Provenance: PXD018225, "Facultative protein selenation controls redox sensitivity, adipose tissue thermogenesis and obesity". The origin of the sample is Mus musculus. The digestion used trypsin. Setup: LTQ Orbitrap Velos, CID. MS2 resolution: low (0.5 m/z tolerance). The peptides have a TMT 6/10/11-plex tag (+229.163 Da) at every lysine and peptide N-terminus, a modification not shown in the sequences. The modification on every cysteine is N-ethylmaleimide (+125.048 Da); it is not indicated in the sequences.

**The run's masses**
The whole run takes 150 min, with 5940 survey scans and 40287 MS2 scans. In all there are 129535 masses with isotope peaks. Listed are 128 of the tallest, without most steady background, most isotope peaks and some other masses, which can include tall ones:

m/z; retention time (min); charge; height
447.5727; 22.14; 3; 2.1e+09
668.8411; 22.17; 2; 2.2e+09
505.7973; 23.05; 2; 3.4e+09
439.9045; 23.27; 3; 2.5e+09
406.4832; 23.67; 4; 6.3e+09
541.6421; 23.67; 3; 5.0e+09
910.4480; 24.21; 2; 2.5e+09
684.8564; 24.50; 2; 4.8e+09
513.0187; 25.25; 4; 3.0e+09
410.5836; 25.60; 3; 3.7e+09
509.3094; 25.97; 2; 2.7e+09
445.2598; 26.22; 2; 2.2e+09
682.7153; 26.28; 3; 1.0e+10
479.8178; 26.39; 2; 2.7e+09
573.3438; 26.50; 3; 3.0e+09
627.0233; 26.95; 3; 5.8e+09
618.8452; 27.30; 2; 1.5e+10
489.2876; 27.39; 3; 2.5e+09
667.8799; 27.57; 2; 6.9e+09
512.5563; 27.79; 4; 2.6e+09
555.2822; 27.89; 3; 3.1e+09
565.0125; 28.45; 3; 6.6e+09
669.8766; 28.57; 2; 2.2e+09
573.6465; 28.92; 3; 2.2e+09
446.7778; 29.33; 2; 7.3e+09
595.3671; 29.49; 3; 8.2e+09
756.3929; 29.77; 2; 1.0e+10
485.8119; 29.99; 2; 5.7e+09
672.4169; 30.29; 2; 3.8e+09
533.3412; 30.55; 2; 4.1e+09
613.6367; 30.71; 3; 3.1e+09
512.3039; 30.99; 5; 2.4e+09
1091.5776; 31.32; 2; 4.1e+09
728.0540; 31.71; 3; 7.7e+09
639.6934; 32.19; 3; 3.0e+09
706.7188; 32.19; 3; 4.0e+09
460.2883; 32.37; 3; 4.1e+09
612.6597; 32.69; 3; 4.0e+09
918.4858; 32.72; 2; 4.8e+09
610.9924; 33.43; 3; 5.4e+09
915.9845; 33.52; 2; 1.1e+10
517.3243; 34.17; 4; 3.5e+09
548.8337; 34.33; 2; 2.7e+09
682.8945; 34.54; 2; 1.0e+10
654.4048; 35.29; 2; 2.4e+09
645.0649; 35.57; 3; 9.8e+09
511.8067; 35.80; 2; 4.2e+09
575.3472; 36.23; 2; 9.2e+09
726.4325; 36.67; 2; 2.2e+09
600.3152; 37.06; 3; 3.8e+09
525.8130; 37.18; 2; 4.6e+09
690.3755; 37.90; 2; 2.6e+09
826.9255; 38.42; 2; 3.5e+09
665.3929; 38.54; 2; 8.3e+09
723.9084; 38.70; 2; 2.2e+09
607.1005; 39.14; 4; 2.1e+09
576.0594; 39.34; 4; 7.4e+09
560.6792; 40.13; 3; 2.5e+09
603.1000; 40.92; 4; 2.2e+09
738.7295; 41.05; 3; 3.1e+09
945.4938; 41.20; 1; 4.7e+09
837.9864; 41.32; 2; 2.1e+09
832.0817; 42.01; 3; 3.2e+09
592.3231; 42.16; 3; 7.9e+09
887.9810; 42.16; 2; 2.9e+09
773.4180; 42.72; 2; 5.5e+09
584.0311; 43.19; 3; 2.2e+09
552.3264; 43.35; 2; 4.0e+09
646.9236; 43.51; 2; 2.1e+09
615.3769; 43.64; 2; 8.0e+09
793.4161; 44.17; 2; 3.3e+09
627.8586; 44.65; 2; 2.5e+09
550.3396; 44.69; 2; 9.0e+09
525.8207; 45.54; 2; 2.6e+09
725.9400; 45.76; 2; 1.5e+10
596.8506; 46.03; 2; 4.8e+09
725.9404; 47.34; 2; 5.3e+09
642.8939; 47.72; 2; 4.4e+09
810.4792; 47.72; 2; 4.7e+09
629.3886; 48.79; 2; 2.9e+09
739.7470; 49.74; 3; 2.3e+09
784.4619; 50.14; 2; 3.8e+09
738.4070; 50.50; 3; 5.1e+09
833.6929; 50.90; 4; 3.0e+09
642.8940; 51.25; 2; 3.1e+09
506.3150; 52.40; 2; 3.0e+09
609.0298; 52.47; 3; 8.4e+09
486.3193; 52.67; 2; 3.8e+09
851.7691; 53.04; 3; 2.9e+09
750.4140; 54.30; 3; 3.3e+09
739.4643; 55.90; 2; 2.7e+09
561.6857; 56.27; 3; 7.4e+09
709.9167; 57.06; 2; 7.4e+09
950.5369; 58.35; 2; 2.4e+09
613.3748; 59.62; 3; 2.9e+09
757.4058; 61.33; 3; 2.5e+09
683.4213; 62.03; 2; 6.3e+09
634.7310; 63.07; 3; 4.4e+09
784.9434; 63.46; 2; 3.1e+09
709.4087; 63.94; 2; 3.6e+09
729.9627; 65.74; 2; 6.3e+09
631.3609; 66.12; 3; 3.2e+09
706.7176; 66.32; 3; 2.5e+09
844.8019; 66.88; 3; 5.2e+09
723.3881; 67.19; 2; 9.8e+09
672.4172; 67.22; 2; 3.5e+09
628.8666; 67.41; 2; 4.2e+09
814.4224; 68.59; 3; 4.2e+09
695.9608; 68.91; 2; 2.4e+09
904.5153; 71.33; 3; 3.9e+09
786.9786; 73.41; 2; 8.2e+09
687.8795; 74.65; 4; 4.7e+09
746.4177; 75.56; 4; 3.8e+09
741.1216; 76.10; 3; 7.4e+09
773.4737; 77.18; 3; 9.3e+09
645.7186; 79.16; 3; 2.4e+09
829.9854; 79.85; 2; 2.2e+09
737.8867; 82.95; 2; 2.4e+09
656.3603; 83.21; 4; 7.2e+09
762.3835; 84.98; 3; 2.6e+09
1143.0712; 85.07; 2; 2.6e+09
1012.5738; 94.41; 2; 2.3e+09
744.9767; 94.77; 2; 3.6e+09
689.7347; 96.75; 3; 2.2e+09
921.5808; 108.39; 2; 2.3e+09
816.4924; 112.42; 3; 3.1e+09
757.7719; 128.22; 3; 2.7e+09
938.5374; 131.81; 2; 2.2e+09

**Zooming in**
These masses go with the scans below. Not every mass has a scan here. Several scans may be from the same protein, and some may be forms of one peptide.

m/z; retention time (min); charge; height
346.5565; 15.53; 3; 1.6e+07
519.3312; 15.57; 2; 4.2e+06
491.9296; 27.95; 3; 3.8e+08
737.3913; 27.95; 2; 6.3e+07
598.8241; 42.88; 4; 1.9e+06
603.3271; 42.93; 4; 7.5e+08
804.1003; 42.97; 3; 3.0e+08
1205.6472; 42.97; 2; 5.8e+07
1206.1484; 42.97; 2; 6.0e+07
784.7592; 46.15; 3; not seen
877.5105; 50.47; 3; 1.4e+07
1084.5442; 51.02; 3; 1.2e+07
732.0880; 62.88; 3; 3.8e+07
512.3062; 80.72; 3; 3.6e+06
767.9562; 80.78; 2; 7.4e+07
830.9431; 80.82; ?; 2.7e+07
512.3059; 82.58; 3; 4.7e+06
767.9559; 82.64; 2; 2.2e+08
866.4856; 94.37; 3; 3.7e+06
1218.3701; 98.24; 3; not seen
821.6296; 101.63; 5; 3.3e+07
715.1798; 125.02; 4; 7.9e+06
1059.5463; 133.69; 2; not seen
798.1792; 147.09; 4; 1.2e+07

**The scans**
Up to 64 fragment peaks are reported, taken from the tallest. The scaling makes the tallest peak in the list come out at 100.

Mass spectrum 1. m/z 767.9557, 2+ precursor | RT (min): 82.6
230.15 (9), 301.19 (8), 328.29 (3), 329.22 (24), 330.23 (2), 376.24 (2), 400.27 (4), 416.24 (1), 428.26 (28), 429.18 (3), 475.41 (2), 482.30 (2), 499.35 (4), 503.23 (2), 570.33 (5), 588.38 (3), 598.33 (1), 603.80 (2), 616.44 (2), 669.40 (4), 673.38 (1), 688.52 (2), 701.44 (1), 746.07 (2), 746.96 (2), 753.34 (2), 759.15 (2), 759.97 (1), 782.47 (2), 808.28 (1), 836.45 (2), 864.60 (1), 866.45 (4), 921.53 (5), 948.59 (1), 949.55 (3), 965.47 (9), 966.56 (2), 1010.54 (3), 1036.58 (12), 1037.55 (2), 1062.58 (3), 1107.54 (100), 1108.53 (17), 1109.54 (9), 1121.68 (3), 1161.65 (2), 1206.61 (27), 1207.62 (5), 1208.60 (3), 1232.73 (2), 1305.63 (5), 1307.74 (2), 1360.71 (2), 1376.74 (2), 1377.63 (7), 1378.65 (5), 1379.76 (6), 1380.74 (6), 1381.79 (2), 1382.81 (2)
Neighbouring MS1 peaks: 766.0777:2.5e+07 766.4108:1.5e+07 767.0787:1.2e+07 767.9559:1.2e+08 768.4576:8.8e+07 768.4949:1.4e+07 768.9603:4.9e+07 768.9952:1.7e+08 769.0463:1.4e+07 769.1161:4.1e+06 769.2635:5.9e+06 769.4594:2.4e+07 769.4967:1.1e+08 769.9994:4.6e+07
Peptide: VVPCLVAPVAGR
How sure: confident
Peak identities:
  499.35 y5
  570.33 y6
  669.40 y7
  782.47 y8
  1010.54 y9
  1107.54 y10
  1206.61 y11
  329.22 b1
  428.26 b2
  753.34 b4
  866.45 b5
  965.47 b6
  1036.58 b7
  1232.73 b9
  1360.71 b11
  301.19 a1
  400.27 a2
  429.18 b2 13C
  966.56 b6 13C
  1037.55 b7 13C
  1108.53 y10 13C
  1207.62 y11 13C

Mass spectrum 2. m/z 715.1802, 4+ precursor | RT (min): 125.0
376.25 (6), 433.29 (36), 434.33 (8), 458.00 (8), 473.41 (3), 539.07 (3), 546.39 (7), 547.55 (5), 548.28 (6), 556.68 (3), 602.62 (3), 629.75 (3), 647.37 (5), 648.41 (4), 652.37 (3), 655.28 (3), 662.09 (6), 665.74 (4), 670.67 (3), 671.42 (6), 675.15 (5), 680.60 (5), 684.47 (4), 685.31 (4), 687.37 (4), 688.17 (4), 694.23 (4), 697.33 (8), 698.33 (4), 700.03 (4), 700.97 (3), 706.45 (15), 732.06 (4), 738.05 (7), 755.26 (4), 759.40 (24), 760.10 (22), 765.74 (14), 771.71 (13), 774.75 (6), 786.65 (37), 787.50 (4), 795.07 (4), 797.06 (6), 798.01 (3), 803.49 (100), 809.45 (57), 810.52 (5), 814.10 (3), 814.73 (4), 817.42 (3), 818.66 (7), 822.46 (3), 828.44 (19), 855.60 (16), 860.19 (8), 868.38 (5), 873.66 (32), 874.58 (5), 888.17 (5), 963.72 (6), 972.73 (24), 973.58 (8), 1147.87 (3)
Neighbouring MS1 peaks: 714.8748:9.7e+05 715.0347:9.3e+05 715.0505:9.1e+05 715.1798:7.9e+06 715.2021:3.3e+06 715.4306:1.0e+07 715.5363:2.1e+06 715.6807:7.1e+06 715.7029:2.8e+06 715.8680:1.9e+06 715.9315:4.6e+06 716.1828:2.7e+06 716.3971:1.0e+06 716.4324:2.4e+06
Peptide: QN(+0.98)KGISAFLVPMPTPGLTLGK
How sure: likely
Next best: Q(+0.98)NKGISAFLVPMPTPGLTLGK (unlikely)
Peak identities for the leading candidate:
  376.25 y1
  433.29 y2
  546.39 y3
  647.37 y4
  817.42 y6
  759.40 b10 2+
  873.66 b12 2+
  972.73 b14 2+
  434.33 y2 13C

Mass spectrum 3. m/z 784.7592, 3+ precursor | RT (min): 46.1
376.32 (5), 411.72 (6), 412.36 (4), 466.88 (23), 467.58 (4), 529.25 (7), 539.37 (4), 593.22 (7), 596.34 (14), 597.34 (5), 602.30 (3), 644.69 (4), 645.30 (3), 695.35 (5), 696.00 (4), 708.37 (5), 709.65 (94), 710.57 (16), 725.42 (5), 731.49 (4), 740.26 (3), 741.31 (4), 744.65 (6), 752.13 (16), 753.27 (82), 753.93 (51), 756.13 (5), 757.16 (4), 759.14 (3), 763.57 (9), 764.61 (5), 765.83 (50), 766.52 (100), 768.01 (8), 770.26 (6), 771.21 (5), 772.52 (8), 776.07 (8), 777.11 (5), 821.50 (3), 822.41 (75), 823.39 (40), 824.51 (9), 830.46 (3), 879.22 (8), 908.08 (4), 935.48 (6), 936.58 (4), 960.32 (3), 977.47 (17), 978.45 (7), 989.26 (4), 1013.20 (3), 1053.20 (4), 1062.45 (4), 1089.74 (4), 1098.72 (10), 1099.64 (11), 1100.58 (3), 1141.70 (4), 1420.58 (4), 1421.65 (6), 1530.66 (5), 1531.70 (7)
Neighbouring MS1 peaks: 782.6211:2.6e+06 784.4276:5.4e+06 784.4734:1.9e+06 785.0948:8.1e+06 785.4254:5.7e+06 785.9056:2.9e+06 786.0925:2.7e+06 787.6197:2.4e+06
Peptide: VKMDCQEIPEGYK
How sure: confident
Peak identities:
  376.32 y1
  539.37 y2
  596.34 y3
  725.42 y4
  822.41 y5
  411.72 y5 2+
  935.48 y6
  1420.58 y9
  466.88 b4 2+
  709.65 b7 2+
  1530.66 b8
  765.83 b8 2+
  708.37 y4-NH3
  597.34 y3 13C
  823.39 y5 13C
  936.58 y6 13C

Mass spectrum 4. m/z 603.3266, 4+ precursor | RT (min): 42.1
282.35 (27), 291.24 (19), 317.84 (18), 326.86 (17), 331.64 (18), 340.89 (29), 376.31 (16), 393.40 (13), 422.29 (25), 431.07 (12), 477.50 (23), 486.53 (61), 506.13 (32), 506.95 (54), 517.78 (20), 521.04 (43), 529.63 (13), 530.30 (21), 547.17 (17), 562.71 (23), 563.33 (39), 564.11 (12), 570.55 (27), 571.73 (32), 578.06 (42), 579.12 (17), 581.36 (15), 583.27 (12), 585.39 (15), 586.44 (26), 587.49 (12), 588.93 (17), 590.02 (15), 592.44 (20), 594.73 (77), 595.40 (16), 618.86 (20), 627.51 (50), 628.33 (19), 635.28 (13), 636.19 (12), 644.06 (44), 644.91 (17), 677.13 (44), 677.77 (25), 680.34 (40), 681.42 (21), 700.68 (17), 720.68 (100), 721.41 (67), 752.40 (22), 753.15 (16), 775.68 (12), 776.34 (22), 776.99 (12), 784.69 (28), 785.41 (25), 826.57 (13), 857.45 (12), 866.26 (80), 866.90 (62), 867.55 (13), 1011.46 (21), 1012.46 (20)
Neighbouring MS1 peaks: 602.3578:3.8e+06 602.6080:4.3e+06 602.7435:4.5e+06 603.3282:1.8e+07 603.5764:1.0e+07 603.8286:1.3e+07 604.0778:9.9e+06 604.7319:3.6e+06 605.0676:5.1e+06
Peptide: LHTVYQSVELPETHQMLR
How sure: confident
Peak identities:
  547.17 y4
  785.41 y6
  393.40 y6 2+
  1011.46 y8
  562.71 y9 2+
  627.51 y10 2+
  677.13 y11 2+
  720.68 y12 2+
  784.69 y13 2+
  866.26 y14 2+
  578.06 y14 3+
  581.36 b3
  291.24 b3 2+
  680.34 b4
  340.89 b4 2+
  422.29 b5 2+
  486.53 b6 2+
  644.06 b9 2+
  700.68 b10 2+
  681.42 b4 13C

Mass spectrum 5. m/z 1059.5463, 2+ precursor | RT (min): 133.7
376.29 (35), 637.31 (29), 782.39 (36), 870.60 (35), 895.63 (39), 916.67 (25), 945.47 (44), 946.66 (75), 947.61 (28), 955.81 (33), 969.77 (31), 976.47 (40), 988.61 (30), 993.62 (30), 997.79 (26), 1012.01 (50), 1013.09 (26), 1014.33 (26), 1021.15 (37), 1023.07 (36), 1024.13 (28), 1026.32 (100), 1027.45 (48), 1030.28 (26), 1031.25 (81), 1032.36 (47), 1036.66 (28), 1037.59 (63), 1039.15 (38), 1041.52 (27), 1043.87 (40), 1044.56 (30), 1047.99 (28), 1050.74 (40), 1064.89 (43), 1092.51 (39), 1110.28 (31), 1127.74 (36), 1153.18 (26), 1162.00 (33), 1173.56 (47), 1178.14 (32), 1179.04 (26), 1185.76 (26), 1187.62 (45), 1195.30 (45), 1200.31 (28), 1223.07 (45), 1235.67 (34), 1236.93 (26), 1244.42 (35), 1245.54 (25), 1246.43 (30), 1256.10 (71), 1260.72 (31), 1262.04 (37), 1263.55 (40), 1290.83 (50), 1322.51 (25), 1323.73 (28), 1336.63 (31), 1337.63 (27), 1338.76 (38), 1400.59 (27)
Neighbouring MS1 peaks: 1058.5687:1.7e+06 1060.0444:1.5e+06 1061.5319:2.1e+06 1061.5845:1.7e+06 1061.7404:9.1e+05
Peptide: EFFEYFGNFAFNK
How sure: confident
Peak identities:
  376.29 y1
  637.31 y3
  1173.56 y8
  1336.63 y9
  782.39 b4
  945.47 b5
  1092.51 b6
  1263.55 b8
  1050.74 p-H2O 2+
  1337.63 y9 13C

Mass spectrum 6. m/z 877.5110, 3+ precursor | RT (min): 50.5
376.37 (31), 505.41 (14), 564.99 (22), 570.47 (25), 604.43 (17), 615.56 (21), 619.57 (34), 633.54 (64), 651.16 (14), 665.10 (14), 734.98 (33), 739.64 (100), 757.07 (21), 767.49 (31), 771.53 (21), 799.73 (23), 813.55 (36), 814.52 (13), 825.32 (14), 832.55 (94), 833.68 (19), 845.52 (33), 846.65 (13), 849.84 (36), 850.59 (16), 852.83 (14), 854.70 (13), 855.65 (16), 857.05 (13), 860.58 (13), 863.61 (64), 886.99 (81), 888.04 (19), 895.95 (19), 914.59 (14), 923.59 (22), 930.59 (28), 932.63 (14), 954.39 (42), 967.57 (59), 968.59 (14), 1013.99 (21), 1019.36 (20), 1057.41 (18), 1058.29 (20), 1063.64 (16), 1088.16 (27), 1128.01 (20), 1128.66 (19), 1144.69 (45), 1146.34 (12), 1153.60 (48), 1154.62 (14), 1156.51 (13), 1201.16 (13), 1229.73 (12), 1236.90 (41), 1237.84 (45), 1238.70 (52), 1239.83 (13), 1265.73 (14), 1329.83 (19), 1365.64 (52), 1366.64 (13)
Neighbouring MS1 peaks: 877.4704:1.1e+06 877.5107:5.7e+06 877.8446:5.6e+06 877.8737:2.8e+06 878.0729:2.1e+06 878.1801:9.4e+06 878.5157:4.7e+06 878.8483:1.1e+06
Peptide: ILSVEKHPDADSLYVEK
How sure: confident
Peak identities:
  376.37 y1
  505.41 y2
  604.43 y3
  767.49 y4
  967.57 y6
  1153.60 y8
  1365.64 y10
  930.59 y12 2+
  1088.16 y15 2+
  1144.69 y16 2+
  771.53 b5
  564.99 b6 2+
  1265.73 b7
  633.54 b7 2+
  739.64 b9 2+
  832.55 b11 2+
  932.63 b13 2+
  1013.99 b14 2+
  1063.64 b15 2+
  1128.01 b16 2+
  923.59 b13-H2O 2+
  968.59 y6 13C
  1154.62 y8 13C
  1366.64 y10 13C

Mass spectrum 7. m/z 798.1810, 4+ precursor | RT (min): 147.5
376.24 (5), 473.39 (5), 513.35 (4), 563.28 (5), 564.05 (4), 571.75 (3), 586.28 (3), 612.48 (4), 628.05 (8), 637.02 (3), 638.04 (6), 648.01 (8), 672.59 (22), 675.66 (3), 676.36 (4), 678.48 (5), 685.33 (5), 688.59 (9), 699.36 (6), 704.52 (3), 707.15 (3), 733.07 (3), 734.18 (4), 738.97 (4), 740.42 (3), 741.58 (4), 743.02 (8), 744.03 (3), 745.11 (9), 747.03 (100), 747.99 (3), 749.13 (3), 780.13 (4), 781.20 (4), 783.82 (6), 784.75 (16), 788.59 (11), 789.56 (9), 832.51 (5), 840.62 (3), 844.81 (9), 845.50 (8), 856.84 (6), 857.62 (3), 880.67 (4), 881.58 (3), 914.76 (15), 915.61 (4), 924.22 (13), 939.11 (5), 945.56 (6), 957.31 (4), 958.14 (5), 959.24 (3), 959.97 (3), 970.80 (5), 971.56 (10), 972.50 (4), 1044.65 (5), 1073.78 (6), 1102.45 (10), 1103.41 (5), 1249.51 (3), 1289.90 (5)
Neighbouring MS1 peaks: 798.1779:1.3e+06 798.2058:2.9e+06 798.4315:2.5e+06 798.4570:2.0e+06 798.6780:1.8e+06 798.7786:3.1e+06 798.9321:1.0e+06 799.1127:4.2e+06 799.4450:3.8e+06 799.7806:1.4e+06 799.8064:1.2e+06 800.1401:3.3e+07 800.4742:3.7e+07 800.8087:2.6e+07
Peptide: LGCDLDMFLDLDETGKLDVHK
How sure: confident
Peak identities:
  376.24 y1
  513.35 y2
  612.48 y3
  914.76 y12 2+
  1044.65 y14 2+
  1102.45 b7
  1249.51 b8
  628.05 y7 2+ or b3
  743.02 y9 2+ or b4
  844.81 b12-H2O 2+ or b12-NH3 2+
  1103.41 b7 13C

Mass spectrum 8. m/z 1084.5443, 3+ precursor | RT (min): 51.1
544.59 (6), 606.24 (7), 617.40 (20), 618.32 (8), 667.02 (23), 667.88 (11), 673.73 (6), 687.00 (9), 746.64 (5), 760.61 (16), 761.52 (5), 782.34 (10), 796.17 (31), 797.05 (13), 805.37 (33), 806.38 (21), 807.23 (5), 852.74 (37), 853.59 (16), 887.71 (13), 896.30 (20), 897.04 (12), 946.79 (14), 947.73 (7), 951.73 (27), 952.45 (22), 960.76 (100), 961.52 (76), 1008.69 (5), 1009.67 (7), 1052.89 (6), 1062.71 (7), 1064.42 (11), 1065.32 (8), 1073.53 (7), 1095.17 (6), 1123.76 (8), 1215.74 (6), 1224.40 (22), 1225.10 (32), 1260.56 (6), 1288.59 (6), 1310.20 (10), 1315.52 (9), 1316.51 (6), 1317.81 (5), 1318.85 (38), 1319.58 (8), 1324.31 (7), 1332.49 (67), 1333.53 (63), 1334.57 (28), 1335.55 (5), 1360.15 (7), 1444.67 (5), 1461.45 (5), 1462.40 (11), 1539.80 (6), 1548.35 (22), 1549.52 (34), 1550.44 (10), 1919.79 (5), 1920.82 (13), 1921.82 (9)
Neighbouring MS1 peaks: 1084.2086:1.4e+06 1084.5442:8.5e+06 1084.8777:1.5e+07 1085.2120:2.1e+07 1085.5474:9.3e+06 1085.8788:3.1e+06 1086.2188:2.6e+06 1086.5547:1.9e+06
Peptide: TNGDKIGCFALSEPGNGSDAGAASTTAR
How sure: probable
Peak identities:
  606.24 y6
  805.37 y9
  1064.42 y12
  1332.49 y15
  667.02 y15 2+
  617.40 b4
  544.59 b6 2+
  687.00 b8 2+
  760.61 b9 2+
  796.17 b10 2+
  852.74 b11 2+
  896.30 b12 2+
  1919.79 b13
  960.76 b13 2+
  1224.40 b19 2+
  1315.52 y15-NH3 or b22-NH3 2+
  806.38 y9 13C
  1065.32 y12 13C
  1333.53 y15 13C

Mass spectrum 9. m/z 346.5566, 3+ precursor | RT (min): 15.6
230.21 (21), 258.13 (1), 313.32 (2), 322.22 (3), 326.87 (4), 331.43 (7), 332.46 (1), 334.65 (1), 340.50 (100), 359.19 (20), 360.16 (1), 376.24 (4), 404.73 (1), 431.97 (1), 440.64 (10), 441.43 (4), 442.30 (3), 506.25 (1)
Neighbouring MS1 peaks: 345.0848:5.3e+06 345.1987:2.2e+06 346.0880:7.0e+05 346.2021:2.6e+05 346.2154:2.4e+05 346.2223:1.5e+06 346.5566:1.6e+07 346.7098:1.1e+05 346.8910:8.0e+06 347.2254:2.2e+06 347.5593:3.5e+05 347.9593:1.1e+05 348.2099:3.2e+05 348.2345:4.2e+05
Peptide: GHVRLAR
How sure: probable
Peak identities:
  359.19 y3
  376.24 y6 2+
  340.50 b4 2+
  331.43 b4-H2O 2+
  360.16 y3 13C

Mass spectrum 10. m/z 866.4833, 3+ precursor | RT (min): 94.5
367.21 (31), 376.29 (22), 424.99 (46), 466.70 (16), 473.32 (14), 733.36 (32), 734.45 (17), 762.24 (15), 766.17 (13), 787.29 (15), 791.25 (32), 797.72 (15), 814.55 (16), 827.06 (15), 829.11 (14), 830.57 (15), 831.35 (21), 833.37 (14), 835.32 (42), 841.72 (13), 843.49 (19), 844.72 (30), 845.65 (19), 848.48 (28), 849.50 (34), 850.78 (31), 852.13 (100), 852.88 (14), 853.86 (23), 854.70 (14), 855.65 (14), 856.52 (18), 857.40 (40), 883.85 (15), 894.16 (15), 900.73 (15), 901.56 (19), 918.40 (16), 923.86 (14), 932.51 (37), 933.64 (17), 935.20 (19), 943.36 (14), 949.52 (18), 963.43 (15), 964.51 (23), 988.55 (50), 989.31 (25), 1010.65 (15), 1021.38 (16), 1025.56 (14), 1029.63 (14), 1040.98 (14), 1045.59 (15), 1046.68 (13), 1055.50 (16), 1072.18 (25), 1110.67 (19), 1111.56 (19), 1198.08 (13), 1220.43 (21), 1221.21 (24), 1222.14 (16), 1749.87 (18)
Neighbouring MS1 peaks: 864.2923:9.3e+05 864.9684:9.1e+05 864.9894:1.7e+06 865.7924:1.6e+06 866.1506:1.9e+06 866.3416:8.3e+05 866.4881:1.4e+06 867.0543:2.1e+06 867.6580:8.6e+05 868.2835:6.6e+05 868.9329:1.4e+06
Peptide: M(+15.99)ELLQQAHQRIRDLEDK
How sure: possible
Peak identities:
  376.29 y1
  733.36 y4
  848.48 y5
  424.99 y5 2+
  988.55 b6
  797.72 b11 2+
  1749.87 b12
  473.32 y2-H2O
  831.35 y5-NH3
  843.49 b5-NH3
  1111.56 b16 2+ or y16 2+
  734.45 y4 13C

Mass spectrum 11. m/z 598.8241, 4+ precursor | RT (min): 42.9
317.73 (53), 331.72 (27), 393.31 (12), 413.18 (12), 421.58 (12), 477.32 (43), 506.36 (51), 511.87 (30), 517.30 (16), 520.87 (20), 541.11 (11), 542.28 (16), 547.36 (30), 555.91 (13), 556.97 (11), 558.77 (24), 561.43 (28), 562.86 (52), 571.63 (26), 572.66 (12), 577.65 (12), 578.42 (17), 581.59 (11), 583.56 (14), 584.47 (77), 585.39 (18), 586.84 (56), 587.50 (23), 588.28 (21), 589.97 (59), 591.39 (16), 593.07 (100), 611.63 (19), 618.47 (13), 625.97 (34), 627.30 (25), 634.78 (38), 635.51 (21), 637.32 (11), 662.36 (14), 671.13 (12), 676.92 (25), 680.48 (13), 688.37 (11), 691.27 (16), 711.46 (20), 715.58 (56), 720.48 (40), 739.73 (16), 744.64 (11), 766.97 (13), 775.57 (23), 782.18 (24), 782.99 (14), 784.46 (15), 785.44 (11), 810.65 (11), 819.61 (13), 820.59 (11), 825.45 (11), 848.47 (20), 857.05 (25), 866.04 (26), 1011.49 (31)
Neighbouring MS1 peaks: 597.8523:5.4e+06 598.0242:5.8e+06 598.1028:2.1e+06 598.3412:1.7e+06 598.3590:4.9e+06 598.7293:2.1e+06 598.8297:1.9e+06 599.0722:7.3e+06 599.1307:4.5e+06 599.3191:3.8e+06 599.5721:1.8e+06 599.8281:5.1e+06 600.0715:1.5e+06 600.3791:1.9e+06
Relative to scan 4, this peptide measures about 18.01 Da lighter. The peaks in common include that scan's y4, y8, y9 2+, y10 2+, y11 2+, y12 2+, y13 2+ and y14 2+. Moved by the same mass, divided by the ion's charge: scan 4's b4 to 662.36, b4 2+ to 331.72, b6 2+ to 477.32, b9 2+ to 634.78.
Peptide: LHT(-18.01)VYQSVELPETHQMLR
How sure: likely
Peak identities:
  547.36 y4
  1011.49 y8
  506.36 y8 2+
  562.86 y9 2+
  627.30 y10 2+
  676.92 y11 2+
  720.48 y12 2+
  784.46 y13 2+
  866.04 y14 2+
  662.36 b4
  331.72 b4 2+
  825.45 b5
  477.32 b6 2+
  520.87 b7 2+
  634.78 b9 2+
  625.97 b9-H2O 2+

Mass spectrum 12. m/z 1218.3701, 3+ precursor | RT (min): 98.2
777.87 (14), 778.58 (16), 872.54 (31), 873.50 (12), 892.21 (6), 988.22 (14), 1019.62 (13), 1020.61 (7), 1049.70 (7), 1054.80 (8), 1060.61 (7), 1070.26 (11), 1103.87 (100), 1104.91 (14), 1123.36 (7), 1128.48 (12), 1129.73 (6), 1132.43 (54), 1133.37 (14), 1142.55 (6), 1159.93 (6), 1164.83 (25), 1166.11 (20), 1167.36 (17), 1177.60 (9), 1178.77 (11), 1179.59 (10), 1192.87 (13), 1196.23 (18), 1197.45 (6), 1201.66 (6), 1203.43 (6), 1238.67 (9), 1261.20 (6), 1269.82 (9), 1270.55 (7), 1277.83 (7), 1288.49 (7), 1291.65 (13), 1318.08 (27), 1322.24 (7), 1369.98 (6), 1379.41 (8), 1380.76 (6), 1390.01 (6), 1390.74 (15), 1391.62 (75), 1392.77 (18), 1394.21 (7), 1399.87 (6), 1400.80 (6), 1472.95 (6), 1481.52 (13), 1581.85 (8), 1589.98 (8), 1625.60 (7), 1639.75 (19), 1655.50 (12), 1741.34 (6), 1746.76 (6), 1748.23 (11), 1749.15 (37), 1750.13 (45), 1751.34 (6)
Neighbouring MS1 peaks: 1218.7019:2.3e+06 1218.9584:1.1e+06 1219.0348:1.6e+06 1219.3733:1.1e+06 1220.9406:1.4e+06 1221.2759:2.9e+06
Peptide: DFAEKELVPIAAQLDREHLFPTAQVK
How sure: confident
Peak identities:
  872.54 y6
  1019.62 y7
  1269.82 y9
  777.87 y11 2+
  892.21 y13 2+
  1132.43 y18 2+
  1238.67 y20 2+
  1581.85 y24 2+
  1103.87 y25 3+
  1049.70 b5
  1291.65 b7
  1390.74 b8
  1128.48 b16 2+
  1192.87 b17 2+
  1261.20 b18 2+
  1318.08 b19 2+
  1391.62 b20 2+
  1589.98 b24 2+
  1639.75 b25 2+
  1380.76 y10-H2O
  1481.52 y22 2+ or b22-H2O 2+
  873.50 y6 13C
  1020.61 y7 13C

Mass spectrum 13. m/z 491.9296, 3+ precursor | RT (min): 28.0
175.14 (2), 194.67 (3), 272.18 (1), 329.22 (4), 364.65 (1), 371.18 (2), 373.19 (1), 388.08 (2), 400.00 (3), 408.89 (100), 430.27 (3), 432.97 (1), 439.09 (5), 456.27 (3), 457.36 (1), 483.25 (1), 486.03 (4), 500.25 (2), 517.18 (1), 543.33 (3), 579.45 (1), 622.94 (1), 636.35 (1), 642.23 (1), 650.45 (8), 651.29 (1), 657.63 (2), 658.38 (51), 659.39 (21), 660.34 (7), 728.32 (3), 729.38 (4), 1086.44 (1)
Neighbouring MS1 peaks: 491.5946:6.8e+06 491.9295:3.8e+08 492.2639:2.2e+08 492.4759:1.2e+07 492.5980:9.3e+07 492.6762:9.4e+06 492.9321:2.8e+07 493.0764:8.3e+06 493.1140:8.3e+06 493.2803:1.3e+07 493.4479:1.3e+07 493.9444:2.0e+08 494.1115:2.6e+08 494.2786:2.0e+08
Peptide: SLLDACEGRR
How sure: confident
Peak identities:
  175.14 y1
  194.67 y3 2+
  408.89 y6 2+
  430.27 b2
  543.33 b3
  658.38 b4
  729.38 b5
  650.45 b9 2+
  371.18 y3-NH3
  500.25 y4-NH3
  728.32 y5-NH3
  486.03 p-H2O 3+
  659.39 b4 13C

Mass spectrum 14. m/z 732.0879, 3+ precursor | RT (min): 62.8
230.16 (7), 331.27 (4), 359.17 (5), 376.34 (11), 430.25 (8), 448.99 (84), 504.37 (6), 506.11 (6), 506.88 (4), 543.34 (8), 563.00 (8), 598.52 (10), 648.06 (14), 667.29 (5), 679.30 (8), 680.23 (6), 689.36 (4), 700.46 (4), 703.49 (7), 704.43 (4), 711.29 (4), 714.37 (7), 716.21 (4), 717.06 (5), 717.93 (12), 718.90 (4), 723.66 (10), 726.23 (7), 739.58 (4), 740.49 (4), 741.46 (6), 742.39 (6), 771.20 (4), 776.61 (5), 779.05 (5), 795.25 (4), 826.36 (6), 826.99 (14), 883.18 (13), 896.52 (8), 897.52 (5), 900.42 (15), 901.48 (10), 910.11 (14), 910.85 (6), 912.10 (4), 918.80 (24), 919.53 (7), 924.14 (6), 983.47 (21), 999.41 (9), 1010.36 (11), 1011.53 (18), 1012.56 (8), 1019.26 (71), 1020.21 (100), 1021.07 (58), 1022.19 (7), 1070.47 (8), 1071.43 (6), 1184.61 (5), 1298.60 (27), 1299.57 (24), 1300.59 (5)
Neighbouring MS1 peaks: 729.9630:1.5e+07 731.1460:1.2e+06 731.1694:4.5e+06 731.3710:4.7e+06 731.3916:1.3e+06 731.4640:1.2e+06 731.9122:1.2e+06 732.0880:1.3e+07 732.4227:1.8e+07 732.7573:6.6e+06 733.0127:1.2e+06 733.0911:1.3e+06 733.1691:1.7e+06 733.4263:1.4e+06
Peptide: EAICEVALDYKK
How sure: confident
Peak identities:
  376.34 y1
  896.52 y3
  448.99 y3 2+
  1011.53 y4
  563.00 y5 2+
  598.52 y6 2+
  648.06 y7 2+
  826.36 y9 2+
  883.18 y10 2+
  918.80 y11 2+
  430.25 b2
  543.34 b3
  771.20 b4
  900.42 b5
  999.41 b6
  1070.47 b7
  1298.60 b9
  910.11 b11 2+
  331.27 a1
  897.52 y3 13C
  901.48 b5 13C
  1012.56 y4 13C
  1071.43 b7 13C
  1299.57 b9 13C

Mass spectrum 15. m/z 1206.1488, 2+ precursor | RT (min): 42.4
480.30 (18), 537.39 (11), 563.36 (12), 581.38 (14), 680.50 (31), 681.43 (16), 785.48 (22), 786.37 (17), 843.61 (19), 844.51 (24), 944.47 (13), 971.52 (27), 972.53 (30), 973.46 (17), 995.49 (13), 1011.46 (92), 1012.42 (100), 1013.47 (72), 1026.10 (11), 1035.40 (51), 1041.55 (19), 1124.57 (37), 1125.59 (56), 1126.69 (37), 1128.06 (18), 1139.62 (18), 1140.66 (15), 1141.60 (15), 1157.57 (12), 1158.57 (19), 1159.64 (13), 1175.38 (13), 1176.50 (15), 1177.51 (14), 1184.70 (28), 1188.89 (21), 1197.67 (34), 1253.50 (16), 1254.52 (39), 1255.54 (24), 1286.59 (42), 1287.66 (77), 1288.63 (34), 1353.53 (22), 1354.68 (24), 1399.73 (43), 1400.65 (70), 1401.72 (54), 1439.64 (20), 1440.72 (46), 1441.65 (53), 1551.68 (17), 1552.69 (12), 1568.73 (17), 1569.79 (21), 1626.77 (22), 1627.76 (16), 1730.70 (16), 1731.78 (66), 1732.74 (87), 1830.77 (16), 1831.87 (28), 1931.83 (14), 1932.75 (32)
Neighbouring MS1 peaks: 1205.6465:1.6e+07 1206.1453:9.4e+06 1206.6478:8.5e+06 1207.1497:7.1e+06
Peptide: LHTVYQSVELPETHQ(+0.98)MLR
How sure: likely
Next best: LHTVYQ(+0.98)SVELPETHQMLR (unlikely)
Peak identities for the leading candidate:
  786.37 y6
  1012.42 y8
  1125.59 y9
  1254.52 y10
  1353.53 y11
  1440.72 y12
  1568.73 y13
  1731.78 y14
  1830.77 y15
  1931.83 y16
  1035.40 y17 2+
  480.30 b2
  581.38 b3
  680.50 b4
  843.61 b5
  971.52 b6
  1157.57 b8
  1286.59 b9
  1399.73 b10
  995.49 y8-NH3
  1551.68 y13-NH3
  1026.10 y17-H2O 2+
  1041.55 b7-NH3
  1139.62 b8-H2O
  563.36 b3-H2O or y9 2+
  681.43 b4 13C
  1013.47 y8 13C
  1126.69 y9 13C
  1255.54 y10 13C
  1354.68 y11 13C
  1552.69 y13-NH3 13C
  1569.79 y13 13C
  1732.74 y14 13C

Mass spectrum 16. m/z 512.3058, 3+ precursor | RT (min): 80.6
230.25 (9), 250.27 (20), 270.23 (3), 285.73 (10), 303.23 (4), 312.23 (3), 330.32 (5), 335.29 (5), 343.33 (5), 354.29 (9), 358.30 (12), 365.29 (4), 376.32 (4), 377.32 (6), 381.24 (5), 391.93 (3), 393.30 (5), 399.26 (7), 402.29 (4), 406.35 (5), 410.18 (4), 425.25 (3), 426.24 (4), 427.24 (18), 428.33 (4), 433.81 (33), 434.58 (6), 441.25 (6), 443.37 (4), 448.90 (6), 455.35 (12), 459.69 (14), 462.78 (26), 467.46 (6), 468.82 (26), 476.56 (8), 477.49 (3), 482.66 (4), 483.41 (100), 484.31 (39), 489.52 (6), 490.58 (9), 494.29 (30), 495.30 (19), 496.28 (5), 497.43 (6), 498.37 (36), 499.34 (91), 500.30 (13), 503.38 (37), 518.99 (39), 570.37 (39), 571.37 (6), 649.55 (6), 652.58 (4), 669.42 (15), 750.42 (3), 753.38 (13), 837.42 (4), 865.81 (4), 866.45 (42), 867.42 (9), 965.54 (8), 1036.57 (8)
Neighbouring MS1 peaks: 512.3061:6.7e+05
Same neutral mass as scan 1, at another charge, but 2 min earlier. The peaks in common include scan 1's b4, b5, b6, b7, y5, y6 and y7.
Peptide: VVPCLVAPVAGR
How sure: confident
Peak identities:
  303.23 y3
  402.29 y4
  499.34 y5
  250.27 y5 2+
  570.37 y6
  285.73 y6 2+
  669.42 y7
  335.29 y7 2+
  391.93 y8 2+
  753.38 b4
  866.45 b5
  433.81 b5 2+
  965.54 b6
  483.41 b6 2+
  1036.57 b7
  518.99 b7 2+
  497.43 a3
  500.30 y5 13C
  571.37 y6 13C
  867.42 b5 13C

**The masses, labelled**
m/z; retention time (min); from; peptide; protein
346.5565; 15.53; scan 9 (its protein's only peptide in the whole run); GHVRLAR; Camta2 (rests on one peptide)
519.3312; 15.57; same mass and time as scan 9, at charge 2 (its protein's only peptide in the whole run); GHVRLAR; Camta2 (rests on one peptide)
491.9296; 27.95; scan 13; SLLDACEGRR; Sptbn1
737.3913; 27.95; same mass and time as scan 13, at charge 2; SLLDACEGRR; Sptbn1
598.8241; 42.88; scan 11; LHT(-18.01)VYQSVELPETHQMLR (uncertain); Acads, if the peptide is right
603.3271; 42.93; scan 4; LHTVYQSVELPETHQMLR; Acads
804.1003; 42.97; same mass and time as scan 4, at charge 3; LHTVYQSVELPETHQMLR; Acads
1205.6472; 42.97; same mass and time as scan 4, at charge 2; LHTVYQSVELPETHQMLR; Acads
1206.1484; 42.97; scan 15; LHTVYQSVELPETHQ(+0.98)MLR (uncertain); Acads
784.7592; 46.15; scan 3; VKMDCQEIPEGYK; Flnb
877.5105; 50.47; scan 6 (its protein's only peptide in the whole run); ILSVEKHPDADSLYVEK; Yars1 (rests on one peptide)
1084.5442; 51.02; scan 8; TNGDKIGCFALSEPGNGSDAGAASTTAR; Acads
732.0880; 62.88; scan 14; EAICEVALDYKK; Sptbn1
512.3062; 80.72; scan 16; VVPCLVAPVAGR; Flnb
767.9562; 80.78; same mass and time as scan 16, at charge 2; VVPCLVAPVAGR; Flnb
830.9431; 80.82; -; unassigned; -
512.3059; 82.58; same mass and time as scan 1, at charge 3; VVPCLVAPVAGR; Flnb
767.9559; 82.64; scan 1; VVPCLVAPVAGR; Flnb
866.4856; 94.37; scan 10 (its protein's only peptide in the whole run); M(+15.99)ELLQQAHQRIRDLEDK (uncertain); Jakmip2, if the peptide is right (rests on one peptide)
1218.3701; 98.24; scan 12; DFAEKELVPIAAQLDREHLFPTAQVK; Acads
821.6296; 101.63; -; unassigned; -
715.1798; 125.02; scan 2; QN(+0.98)KGISAFLVPMPTPGLTLGK (site uncertain); Acads
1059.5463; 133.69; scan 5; EFFEYFGNFAFNK; Mtpap
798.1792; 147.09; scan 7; LGCDLDMFLDLDETGKLDVHK; Mtpap

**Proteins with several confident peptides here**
- Scans 1, 3 and 16: 2 peptides of Filamin-B (Flnb, Q80X90). These scans cover residues 988-999 and 2427-2439 of its 2602 residues.
- Scans 2, 4, 8, 12 and 15: 4 peptides of Short-chain specific acyl-CoA dehydrogenase, mitochondrial (Acads, Q07417). These scans cover residues 25-42, 47-72, 144-171 and 206-226 of its 412 residues. Scan 11 may belong here too.
- Scans 5 and 7: 2 peptides of Poly(A) RNA polymerase, mitochondrial (Mtpap, Q9D0D3). These scans cover residues 243-263 and 446-458 of its 585 residues.
- Scans 13 and 14: 2 peptides of Spectrin beta chain, non-erythrocytic 1 (Sptbn1, Q62261). These scans cover residues 1895-1904 and 2258-2269 of its 2363 residues.